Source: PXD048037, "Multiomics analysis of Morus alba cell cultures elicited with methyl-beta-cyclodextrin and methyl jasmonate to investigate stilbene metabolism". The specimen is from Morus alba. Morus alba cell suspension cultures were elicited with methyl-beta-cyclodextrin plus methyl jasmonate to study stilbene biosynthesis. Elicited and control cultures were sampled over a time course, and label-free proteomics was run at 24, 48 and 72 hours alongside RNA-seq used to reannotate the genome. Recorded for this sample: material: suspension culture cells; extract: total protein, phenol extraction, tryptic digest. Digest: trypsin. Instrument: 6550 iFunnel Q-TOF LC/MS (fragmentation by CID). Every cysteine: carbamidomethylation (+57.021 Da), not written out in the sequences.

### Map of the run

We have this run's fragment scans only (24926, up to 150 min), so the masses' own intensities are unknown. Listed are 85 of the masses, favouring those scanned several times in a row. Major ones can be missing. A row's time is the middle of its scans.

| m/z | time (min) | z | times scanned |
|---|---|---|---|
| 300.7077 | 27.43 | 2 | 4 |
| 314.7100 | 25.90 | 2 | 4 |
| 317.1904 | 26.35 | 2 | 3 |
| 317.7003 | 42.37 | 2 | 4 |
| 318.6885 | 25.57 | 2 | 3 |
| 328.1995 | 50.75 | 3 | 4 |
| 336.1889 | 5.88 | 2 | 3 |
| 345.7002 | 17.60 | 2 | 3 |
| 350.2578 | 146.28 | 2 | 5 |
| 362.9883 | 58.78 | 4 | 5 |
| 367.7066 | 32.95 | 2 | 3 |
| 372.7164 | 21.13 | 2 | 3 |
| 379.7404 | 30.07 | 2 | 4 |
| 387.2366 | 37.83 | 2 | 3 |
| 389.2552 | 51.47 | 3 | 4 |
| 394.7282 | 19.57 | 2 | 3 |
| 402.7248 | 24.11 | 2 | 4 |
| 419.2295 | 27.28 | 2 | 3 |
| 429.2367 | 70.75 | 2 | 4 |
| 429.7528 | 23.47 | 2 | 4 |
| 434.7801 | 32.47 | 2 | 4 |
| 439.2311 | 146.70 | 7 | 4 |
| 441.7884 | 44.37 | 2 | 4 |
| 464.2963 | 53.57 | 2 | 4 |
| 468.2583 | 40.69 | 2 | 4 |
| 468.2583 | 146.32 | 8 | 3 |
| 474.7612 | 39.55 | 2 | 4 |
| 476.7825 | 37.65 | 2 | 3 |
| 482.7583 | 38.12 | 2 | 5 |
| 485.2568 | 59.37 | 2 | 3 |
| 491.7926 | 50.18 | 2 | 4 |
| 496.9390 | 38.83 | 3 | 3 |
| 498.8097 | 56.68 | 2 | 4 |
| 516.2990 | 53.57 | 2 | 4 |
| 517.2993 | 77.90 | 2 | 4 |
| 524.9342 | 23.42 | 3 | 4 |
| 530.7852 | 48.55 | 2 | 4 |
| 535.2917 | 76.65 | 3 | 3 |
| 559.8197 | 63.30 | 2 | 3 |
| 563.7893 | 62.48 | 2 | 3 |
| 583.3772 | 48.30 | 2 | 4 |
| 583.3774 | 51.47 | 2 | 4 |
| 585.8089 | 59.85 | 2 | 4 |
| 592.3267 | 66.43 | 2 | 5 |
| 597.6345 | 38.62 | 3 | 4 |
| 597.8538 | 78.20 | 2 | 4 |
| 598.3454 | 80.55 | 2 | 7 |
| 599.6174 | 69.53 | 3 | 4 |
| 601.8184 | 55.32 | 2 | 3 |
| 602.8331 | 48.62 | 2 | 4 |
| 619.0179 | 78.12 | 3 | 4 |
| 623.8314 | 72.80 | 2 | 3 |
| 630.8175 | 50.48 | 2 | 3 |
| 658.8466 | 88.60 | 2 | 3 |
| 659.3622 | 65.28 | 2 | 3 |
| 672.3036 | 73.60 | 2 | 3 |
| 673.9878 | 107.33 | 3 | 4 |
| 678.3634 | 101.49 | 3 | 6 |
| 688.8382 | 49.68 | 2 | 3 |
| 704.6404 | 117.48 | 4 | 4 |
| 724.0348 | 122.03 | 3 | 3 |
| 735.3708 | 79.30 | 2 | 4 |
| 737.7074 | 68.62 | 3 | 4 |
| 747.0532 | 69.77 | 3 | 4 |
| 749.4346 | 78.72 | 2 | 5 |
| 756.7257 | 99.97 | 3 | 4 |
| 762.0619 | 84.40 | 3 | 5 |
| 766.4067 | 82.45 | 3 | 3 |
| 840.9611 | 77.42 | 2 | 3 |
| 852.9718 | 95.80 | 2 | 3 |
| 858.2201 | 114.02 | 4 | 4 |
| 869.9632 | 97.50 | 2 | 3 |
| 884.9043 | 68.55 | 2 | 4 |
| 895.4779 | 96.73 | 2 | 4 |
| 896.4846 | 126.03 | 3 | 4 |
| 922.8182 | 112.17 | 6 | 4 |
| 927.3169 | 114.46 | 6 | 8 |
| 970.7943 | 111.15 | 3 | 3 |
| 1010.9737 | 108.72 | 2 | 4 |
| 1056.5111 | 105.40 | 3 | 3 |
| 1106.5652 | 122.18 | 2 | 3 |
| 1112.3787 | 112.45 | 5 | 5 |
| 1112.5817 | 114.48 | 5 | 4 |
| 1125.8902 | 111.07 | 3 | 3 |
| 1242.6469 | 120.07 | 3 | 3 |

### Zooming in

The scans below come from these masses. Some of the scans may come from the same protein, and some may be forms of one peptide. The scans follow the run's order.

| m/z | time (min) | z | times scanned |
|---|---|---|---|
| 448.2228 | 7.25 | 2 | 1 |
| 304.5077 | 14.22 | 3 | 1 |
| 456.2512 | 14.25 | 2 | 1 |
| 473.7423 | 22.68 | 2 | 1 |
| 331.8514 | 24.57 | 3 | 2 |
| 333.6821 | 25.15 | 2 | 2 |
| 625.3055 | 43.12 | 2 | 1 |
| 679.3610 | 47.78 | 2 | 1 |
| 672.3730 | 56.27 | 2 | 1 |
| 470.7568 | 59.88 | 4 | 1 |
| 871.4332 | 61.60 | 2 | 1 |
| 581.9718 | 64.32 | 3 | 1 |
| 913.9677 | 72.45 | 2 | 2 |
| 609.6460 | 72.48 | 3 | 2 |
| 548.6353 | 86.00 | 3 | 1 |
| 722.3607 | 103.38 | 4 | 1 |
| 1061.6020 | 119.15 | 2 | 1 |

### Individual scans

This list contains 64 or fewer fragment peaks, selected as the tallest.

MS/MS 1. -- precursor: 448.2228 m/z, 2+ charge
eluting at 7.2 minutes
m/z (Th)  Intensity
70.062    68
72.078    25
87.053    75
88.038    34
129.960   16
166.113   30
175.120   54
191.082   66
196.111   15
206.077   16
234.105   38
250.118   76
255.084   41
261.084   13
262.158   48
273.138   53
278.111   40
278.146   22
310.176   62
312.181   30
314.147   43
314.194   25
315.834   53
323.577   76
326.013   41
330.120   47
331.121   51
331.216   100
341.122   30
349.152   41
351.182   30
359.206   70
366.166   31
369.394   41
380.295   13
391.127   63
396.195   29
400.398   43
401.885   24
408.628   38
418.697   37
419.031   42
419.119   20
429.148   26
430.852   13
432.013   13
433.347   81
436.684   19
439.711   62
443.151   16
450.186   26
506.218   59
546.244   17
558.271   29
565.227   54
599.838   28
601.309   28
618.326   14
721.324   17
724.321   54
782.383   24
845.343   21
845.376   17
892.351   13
Explained peaks: 175.12 y1 +R, 331.22 y2 +R, 618.33 y5 +ATD, 278.11 b2 +NY, 349.15 b3 +A, 565.23 b5 +TD, 721.32 b6 +R, 314.19 y2-NH3, 601.31 y5-NH3, 261.08 b2-NH3, 250.12 a2, 439.71 prec-NH3²⁺, 88.04 immonium D
Top hit: NYATDRR (confidence 0.80)
Source protein: Glycine-rich RNA-binding protein 2 (L484_007114, W9RRE1, Morus notabilis), if the peptide is right

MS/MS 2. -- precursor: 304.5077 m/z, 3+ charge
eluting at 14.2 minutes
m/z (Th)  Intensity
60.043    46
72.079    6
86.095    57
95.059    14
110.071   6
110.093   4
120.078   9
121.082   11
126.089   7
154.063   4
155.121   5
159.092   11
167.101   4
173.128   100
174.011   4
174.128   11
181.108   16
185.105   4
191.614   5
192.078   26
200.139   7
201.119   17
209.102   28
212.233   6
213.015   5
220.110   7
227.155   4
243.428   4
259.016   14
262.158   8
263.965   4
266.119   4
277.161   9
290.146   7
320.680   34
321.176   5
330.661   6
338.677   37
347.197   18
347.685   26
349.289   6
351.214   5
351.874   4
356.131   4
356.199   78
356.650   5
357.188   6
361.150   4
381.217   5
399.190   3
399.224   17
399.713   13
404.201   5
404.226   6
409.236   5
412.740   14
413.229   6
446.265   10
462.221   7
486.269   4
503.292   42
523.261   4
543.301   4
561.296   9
Explained peaks: 503.29 y5, 320.68 y6²⁺ +H, 356.20 y7²⁺ +A, 412.74 y8²⁺ +L, 523.26 b6, 486.27 y5-NH3, 347.69 y7-NH3²⁺, 404.23 y8-NH3²⁺, 173.13 a2, 181.11 internal AH-CO, 209.10 internal AH, 60.04 immonium S, 86.10 immonium L/I, 110.07 immonium H
Top hit: SLAHGGLTR (confidence 0.99)
Source protein: 40S ribosomal protein S12 (L484_003301, W9RC98, Morus notabilis)

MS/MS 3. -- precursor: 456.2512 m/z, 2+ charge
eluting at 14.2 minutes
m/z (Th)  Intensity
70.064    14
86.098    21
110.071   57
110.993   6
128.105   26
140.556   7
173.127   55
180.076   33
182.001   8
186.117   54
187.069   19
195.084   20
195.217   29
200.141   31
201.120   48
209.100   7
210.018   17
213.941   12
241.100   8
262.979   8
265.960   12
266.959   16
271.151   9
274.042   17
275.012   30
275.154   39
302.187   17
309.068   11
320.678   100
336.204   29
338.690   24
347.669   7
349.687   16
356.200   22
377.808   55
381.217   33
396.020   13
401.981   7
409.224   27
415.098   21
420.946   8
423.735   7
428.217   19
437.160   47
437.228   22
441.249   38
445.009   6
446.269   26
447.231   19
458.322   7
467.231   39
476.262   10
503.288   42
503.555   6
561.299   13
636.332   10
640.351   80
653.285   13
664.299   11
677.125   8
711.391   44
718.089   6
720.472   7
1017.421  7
The same neutral mass as scan 2, at another charge and at about the same time. Recurring here: that scan's y5, y6²⁺ and y7²⁺.
Explained peaks: 446.27 y4, 503.29 y5 +G, 640.35 y6 +H, 320.68 y6²⁺, 711.39 y7 +A, 356.20 y7²⁺, 201.12 b2 +SL, 409.22 b4 +AH, 173.13 a2, 86.10 immonium L/I, 110.07 immonium H
Top hit: SLAHGGLTR (confidence 0.80)
Source protein: 40S ribosomal protein S12 (L484_003301, W9RC98, Morus notabilis), if the peptide is right

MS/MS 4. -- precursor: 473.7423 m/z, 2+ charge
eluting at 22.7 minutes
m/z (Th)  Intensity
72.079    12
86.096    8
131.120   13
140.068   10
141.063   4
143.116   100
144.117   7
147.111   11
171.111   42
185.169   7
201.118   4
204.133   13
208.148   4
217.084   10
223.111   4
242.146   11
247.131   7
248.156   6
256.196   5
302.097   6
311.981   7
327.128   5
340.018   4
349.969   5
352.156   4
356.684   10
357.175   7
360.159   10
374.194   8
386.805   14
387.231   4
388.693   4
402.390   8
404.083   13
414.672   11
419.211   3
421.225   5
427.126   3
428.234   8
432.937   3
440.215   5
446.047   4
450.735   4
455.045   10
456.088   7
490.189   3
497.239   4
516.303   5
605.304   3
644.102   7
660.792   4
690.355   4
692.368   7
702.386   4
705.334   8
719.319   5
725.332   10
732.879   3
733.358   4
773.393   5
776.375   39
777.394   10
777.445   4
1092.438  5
Explained peaks: 147.11 y1 +K, 204.13 y2 +G, 705.33 y7, 776.38 y8 +A, 388.69 y8²⁺, 171.11 b2 +GI, 242.15 b3 +A, 357.18 b4 +D, 387.23 y4-NH3, 725.33 b8-H2O, 143.12 a2, 302.10 internal DEG, 86.10 immonium L/I
Top hit: GIADEGSIGK (confidence 0.90)
Source protein: Apoptotic chromatin condensation inducer in the nucleus (L484_020120, W9RB93, Morus notabilis)

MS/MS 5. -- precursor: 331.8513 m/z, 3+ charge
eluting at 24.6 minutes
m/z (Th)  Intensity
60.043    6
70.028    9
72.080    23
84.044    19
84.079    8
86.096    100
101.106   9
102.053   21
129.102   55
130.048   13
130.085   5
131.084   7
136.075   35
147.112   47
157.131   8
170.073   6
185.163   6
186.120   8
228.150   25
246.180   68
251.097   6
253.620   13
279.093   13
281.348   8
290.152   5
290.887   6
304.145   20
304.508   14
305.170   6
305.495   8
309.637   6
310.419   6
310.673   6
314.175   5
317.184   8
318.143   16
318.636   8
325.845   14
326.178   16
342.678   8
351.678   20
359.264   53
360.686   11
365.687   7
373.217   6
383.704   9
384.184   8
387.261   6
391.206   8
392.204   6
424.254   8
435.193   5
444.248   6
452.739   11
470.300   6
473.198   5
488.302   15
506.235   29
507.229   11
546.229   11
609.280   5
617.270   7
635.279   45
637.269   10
Explained peaks: 147.11 y1 +K, 246.18 y2 +V, 359.26 y3 +I, 488.30 y4 +E, 506.24 b4, 635.28 b5 +E, 318.14 b5²⁺, 129.10 y1-H2O, 130.09 y1-NH3, 470.30 y4-H2O, 617.27 b5-H2O, 309.64 b5-NH3²⁺, 365.69 b6-H2O²⁺, 101.11 a1, 325.85 prec-H2O³⁺, 326.18 prec-NH3³⁺, 72.08 immonium V, 84.04 immonium E-H2O, 84.08 immonium K-NH3, 86.10 immonium L/I, 102.05 immonium E
Top hit: KMVM[Oxidation]EIVK (confidence 0.40); or KM[Oxidation]VMEIVK (confidence 0.40)
The doubt is over which residue is modified.
Source protein: glucomannan 4-beta-mannosyltransferase (L484_003290, W9QH97, Morus notabilis), if the peptide is right

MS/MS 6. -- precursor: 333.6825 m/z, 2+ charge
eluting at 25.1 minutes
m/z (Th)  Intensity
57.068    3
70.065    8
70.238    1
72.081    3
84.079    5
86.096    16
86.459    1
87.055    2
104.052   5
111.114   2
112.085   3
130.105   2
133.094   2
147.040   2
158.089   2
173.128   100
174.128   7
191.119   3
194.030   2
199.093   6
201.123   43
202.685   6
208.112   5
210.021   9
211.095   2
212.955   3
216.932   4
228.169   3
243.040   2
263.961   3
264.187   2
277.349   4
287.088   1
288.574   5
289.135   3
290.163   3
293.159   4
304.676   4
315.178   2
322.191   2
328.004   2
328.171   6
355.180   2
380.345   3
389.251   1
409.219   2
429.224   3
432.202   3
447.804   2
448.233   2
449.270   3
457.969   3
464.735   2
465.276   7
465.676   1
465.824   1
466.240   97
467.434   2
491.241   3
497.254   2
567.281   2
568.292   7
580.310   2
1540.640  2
Explained peaks: no assignments
Top hit: none found

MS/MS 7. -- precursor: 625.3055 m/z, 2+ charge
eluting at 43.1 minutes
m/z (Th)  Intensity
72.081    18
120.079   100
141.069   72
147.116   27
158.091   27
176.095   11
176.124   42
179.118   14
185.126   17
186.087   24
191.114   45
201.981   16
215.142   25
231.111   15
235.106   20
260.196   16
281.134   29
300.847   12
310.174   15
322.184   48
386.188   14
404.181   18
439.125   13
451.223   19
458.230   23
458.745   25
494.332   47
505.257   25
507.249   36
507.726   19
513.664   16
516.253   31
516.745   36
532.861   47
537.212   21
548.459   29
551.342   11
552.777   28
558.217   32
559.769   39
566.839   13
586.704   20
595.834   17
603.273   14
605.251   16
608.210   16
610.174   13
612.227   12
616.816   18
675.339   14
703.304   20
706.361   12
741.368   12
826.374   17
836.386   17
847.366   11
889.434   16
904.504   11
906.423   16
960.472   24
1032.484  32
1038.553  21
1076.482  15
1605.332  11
Explained peaks: 322.18 y2 +FR, 451.22 y3 +E, 516.25 y8²⁺, 158.09 y1-NH3, 507.25 y8-H2O²⁺, 507.73 y8-NH3²⁺, 191.11 a2, 120.08 immonium F
Top hit: FADLTNHEFR (confidence 0.90)
Source protein: Vignain (L484_018940, W9RJW0, Morus notabilis)

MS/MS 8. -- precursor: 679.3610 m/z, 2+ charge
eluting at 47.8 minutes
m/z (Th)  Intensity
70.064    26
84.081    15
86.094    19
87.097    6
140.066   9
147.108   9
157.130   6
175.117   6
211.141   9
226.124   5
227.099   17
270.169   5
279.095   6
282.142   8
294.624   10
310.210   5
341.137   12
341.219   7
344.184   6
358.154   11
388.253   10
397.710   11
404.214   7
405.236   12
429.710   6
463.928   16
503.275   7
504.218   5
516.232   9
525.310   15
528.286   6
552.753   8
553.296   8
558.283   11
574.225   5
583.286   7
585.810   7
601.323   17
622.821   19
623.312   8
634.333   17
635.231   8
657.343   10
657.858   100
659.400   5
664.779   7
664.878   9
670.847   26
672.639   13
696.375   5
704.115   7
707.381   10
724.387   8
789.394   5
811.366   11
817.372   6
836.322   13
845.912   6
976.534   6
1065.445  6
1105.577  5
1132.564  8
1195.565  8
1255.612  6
Explained peaks: 388.25 y3 +QIK, 503.28 y4 +D, 634.33 y5 +M, 622.82 y10²⁺, 211.14 b2 +LP, 553.30 b5 +ENV, 724.39 b6 +K[Carbamyl], 707.38 b6-NH3, 670.85 prec-NH3²⁺, 70.06 immonium P, 84.08 immonium K-NH3, 86.09 immonium L/I
Top hit: LPENVK[Carbamyl]MDQIK (confidence 0.90)
Source protein: SHSP domain-containing protein (L484_006026, W9QE87, Morus notabilis)

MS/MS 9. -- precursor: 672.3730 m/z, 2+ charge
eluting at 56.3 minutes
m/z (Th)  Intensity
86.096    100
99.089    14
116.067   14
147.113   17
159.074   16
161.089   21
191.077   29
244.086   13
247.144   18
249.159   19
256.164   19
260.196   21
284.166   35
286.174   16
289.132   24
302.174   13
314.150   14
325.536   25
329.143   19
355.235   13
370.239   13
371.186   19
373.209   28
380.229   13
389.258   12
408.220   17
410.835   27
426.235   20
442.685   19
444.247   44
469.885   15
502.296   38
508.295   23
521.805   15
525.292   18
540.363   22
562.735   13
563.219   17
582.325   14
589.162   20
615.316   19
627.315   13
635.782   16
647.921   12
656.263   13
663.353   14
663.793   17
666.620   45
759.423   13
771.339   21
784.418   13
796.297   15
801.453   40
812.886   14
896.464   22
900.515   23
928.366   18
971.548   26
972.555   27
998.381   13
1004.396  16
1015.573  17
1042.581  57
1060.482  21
Explained peaks: 147.11 y1 +K, 260.20 y2 +I, 502.30 y4 +NQ, 801.45 y7 +EGI, 900.52 y8 +V, 971.55 y9 +A, 1042.58 y10 +A, 521.81 y10²⁺, 302.17 b3 +STI, 373.21 b4 +A, 444.25 b5 +A, 784.42 y7-NH3, 284.17 b3-H2O, 426.24 b5-H2O, 161.09 a2, 256.16 internal IAA, 286.17 internal TIA, 355.24 internal IAAV, 86.10 immonium L/I, 972.56 y9 iso1
Top hit: STIAAVEGINQIK (confidence 0.90)
Source protein: Vignain (L484_018940, W9RJW0, Morus notabilis)

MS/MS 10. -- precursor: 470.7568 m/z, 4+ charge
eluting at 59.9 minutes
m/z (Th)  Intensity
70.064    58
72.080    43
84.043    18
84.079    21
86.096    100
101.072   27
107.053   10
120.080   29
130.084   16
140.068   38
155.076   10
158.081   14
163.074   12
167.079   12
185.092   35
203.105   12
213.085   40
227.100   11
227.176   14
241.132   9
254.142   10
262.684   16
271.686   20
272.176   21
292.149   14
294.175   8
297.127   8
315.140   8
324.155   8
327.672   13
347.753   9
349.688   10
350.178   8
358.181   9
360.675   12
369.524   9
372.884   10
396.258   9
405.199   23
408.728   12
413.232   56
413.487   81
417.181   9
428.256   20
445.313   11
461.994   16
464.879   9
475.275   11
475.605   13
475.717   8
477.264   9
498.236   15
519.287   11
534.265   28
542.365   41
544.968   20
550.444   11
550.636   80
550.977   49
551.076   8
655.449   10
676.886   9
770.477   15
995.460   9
Explained peaks: 445.31 y4, 542.37 y5 +P, 271.69 y5²⁺, 655.45 y6 +L, 770.48 y7 +D, 372.88 y10³⁺ +FQA, 676.89 y12²⁺ +HV, 475.28 y13³⁺ +A, 550.64 y15³⁺ +PE, 413.23 y15⁴⁺, 130.08 y1-NH3, 213.09 b2-H2O, 203.11 a2, 396.26 internal PGLK, 534.27 internal PEAHV, 70.06 immonium P, 72.08 immonium V, 84.04 immonium E-H2O, 84.08 immonium K-NH3, 86.10 immonium L/I, 101.07 immonium Q, 120.08 immonium F, 413.49 y15⁴⁺ iso1, 475.61 y13³⁺ iso1
Top hit: ETPEAHVFQADLPGLKK (confidence 0.99)
Source protein: SHSP domain-containing protein (L484_006026, W9QE87, Morus notabilis)

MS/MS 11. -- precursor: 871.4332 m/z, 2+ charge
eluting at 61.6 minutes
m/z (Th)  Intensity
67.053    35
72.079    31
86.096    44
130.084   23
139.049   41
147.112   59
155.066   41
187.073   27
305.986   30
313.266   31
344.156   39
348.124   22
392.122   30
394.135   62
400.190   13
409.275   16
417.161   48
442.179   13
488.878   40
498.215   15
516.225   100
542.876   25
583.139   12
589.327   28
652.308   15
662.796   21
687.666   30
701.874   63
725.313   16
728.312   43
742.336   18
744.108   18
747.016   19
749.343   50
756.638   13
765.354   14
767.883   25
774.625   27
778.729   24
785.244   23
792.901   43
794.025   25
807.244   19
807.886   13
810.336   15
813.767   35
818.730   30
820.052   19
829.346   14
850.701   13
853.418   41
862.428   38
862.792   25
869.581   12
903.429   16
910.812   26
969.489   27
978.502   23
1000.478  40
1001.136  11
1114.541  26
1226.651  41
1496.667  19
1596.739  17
Explained peaks: 147.11 y1 +K, 589.33 y6, 903.43 y8 +E[Cation:Na]Y, 1000.48 y9 +P, 1226.65 y11 +LL, 187.07 b2 +EG, 417.16 b4 +ET, 516.23 b5 +V, 1496.67 b14, 130.08 y1-NH3, 498.22 b5-H2O, 862.43 prec-H2O²⁺, 344.16 internal GGTQ, 72.08 immonium V, 86.10 immonium L/I
Top hit: EGETVLLPEYGGTQVK and a sodium ion in place of a proton (+21.982 Da), position not fixed by the fragments (confidence 0.90)
Source protein: Protein groES (L484_010016, W9QG08, Morus notabilis)

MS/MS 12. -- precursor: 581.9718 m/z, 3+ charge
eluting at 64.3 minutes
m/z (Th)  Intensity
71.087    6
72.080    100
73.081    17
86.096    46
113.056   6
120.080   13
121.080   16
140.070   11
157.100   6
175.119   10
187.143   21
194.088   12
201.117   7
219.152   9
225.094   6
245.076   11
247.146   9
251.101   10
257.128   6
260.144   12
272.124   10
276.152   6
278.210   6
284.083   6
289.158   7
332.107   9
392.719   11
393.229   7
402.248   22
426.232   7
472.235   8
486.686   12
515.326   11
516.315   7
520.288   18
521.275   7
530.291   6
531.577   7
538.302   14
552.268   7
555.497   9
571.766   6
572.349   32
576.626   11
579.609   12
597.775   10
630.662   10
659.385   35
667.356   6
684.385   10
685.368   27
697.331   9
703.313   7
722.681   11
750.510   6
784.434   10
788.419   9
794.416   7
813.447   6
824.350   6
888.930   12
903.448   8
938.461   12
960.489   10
Explained peaks: 175.12 y1 +R, 289.16 y2 +N, 402.25 y3 +I, 515.33 y4 +I, 572.35 y5 +G, 659.39 y6 +S, 788.42 y7 +E, 903.45 y8 +D, 960.49 y9 +G, 538.30 b5, 685.37 b6 +F, 784.43 b7 +V, 392.72 b7²⁺, 472.24 y9-NH3²⁺, 521.28 y10-H2O²⁺, 520.29 b5-H2O, 667.36 b6-H2O, 938.46 b9-H2O, 245.08 internal DE, 272.12 internal VGD, 332.11 internal DES, 72.08 immonium V, 86.10 immonium L/I, 120.08 immonium F
Top hit: HTISVFVGDESGIINR (confidence 0.99)
Source protein: ACT domain-containing protein (L484_011796, W9S3U2, Morus notabilis)

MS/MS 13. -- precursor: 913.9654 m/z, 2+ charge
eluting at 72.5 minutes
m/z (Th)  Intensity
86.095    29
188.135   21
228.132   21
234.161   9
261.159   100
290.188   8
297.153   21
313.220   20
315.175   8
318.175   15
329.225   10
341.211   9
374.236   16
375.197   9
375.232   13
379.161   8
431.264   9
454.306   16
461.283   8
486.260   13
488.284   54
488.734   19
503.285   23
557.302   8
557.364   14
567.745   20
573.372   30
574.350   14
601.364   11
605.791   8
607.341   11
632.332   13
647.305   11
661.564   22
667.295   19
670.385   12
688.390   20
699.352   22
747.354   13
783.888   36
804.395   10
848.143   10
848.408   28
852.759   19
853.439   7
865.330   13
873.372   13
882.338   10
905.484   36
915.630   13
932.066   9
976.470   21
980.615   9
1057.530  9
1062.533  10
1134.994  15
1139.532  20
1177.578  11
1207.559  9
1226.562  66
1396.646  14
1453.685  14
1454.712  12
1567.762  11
Explained peaks: 375.23 y3 +SLR, 503.29 y4 +Q, 632.33 y5 +E, 747.35 y6 +D, 848.41 y7 +T, 976.47 y8 +Q, 488.73 y8²⁺, 1139.53 y9 +Y, 1226.56 y10 +S, 1396.65 y12 +GI, 1453.69 y13 +G, 783.89 y14²⁺ +I, 261.16 b2 +LF, 431.26 b4 +IG, 488.28 b5 +G, 601.36 b6 +I, 688.39 b7 +S, 486.26 y4-NH3, 670.39 b7-H2O, 1177.58 b11-H2O, 573.37 a6, 228.13 internal IGG, 379.16 internal SYQ, 86.10 immonium L/I
Top hit: LFIGGISYQTDEQSLR (confidence 0.99)
Source protein: Glycine-rich RNA-binding protein 2 (L484_007114, W9RRE1, Morus notabilis)

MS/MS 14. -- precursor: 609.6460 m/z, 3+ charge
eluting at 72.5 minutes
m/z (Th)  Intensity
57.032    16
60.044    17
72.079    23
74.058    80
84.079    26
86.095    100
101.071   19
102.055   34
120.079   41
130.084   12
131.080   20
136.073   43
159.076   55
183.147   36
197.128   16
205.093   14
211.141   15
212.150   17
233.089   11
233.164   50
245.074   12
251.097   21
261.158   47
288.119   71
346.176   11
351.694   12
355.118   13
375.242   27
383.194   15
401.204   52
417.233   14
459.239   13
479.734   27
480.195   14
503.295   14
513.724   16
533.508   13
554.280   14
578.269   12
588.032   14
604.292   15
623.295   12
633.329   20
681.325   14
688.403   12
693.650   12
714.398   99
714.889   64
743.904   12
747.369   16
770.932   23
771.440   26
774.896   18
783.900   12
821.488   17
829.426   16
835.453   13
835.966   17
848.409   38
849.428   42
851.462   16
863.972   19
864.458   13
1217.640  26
The same neutral mass as scan 13, in a different charge state and at about the same time. Recurring here: scan 13's b2, b7, y3, y4, y6, y7 and y14²⁺.
Explained peaks: 375.24 y3 +SLR, 503.30 y4 +Q, 747.37 y6 +DE, 848.41 y7 +T, 783.90 y14²⁺, 261.16 b2 +LF, 688.40 b7, 851.46 b8 +Y, 479.73 y8-H2O²⁺, 774.90 y14-H2O²⁺, 233.16 a2, 60.04 immonium S, 86.10 immonium L/I, 101.07 immonium Q, 102.06 immonium E, 120.08 immonium F
Top hit: LFIGGISYQTDEQSLR (confidence 0.90)
Source protein: Glycine-rich RNA-binding protein 2 (L484_007114, W9RRE1, Morus notabilis)

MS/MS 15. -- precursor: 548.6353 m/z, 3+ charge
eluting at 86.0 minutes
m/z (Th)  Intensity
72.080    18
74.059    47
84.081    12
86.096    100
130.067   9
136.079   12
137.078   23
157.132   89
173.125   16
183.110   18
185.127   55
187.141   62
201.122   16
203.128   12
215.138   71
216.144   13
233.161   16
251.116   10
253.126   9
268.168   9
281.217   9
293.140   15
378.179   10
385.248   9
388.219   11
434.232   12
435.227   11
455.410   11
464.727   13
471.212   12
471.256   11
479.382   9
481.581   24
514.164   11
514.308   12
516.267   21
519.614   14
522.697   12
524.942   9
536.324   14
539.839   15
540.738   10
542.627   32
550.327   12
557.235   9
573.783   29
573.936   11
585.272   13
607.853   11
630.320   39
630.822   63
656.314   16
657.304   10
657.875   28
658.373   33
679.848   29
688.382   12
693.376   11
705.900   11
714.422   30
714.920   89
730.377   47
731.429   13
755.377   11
Explained peaks: 585.27 y5, 293.14 y5²⁺, 656.31 y6 +A, 755.38 y7 +V, 516.27 y9²⁺ +YL, 573.78 y10²⁺ +D, 630.32 y11²⁺ +L, 679.85 y12²⁺ +V, 730.38 y13²⁺ +T, 185.13 b2 +AL, 385.25 b4 +TV, 268.17 b3-H2O, 157.13 a2, 542.63 prec-H2O³⁺, 72.08 immonium V, 74.06 immonium T, 86.10 immonium L/I
Top hit: ALTVLDYLVAHGSER (confidence 0.90)
Source protein: ENTH domain-containing protein (L484_024722, W9R4X1, Morus notabilis)

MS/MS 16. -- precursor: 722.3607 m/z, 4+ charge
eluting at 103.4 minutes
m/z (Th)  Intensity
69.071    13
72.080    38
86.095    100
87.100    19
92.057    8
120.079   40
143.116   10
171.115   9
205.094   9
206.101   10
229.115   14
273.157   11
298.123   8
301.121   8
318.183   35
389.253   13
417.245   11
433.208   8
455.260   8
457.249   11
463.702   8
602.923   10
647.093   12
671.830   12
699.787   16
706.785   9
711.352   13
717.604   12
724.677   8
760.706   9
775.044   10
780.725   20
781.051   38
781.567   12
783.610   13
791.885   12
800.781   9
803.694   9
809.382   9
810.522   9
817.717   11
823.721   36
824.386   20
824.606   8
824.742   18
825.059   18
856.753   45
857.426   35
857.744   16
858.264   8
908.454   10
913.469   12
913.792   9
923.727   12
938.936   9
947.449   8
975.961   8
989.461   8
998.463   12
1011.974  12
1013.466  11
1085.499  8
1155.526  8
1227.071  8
Explained peaks: no assignments
Top hit: unidentified

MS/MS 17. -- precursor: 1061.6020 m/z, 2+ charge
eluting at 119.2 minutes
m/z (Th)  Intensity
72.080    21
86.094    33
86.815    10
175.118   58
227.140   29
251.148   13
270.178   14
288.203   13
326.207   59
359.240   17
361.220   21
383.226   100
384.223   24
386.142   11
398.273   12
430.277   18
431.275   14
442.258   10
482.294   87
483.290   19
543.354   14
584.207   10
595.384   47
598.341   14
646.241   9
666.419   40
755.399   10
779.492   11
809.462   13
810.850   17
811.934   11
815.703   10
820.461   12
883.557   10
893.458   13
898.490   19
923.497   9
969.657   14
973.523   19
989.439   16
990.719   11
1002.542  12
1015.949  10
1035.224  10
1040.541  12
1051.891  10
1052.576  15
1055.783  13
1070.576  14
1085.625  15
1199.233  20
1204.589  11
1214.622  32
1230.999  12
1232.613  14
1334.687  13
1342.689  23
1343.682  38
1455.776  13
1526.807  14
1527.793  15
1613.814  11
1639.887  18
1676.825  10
Explained peaks: 175.12 y1 +R, 288.20 y2 +L, 359.24 y3 +A, 430.28 y4 +A, 543.35 y5 +I, 809.46 y7 +EH, 923.50 y8 +N, 1070.58 y9 +F, 1214.62 y11 +GS, 1342.69 y12 +Q, 1455.78 y13 +L, 1526.81 y14 +A, 1639.89 y15 +L, 820.46 y15²⁺, 898.49 y17²⁺ +GV, 384.22 b4, 483.29 b5 +V, 755.40 y14-NH3²⁺, 811.93 y15-NH3²⁺, 1052.58 prec-H2O²⁺, 270.18 internal LVG, 72.08 immonium V, 86.09 immonium L/I
Top hit: [Carbamyl]-ALVGVLALQGSFNEHIAALR (confidence 0.85)
Source protein: glutaminase (L484_007670, W9RH61, Morus notabilis)

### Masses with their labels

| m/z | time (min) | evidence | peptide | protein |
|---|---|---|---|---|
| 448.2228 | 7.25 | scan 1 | NYATDRR (uncertain) | Glycine-rich RNA-binding protein 2 (W9RRE1), if the peptide is right |
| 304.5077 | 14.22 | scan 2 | SLAHGGLTR | 40S ribosomal protein S12 (W9RC98) |
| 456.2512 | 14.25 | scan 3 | SLAHGGLTR (uncertain) | 40S ribosomal protein S12 (W9RC98), if the peptide is right |
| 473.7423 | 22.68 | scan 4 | GIADEGSIGK | Apoptotic chromatin condensation inducer in the nucleus (W9RB93) |
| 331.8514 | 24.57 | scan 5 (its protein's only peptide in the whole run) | KMVM[Oxidation]EIVK (only a guess) | glucomannan 4-beta-mannosyltransferase (W9QH97), if the peptide is right (rests on one peptide) |
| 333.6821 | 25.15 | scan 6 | not assigned | - |
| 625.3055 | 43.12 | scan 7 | FADLTNHEFR | Vignain (W9RJW0) |
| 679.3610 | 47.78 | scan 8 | LPENVK[Carbamyl]MDQIK | SHSP domain-containing protein (W9QE87) |
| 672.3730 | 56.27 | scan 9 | STIAAVEGINQIK | Vignain (W9RJW0) |
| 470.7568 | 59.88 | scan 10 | ETPEAHVFQADLPGLKK | SHSP domain-containing protein (W9QE87) |
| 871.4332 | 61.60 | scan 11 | EGETVLLPEYGGTQVK and a sodium ion in place of a proton (+21.982 Da), position not fixed by the fragments | Protein groES (W9QG08) |
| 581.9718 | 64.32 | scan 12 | HTISVFVGDESGIINR | ACT domain-containing protein (W9S3U2) |
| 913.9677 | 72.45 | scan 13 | LFIGGISYQTDEQSLR | Glycine-rich RNA-binding protein 2 (W9RRE1) |
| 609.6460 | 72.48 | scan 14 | LFIGGISYQTDEQSLR | Glycine-rich RNA-binding protein 2 (W9RRE1) |
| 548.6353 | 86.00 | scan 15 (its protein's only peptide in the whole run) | ALTVLDYLVAHGSER | ENTH domain-containing protein (W9R4X1) (rests on one peptide) |
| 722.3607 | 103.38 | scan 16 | not assigned | - |
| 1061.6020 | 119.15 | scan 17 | [Carbamyl]-ALVGVLALQGSFNEHIAALR | glutaminase (W9RH61) |

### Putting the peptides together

- Scans 7 and 9: 2 peptides of Vignain (L484_018940, W9RJW0, Morus notabilis). These scans cover residues 87-96 and 156-168 of its 362 residues.
- Scans 8 and 10: 2 peptides of SHSP domain-containing protein (L484_006026, W9QE87, Morus notabilis). These scans cover residues 55-71 and 117-127 of its 156 residues.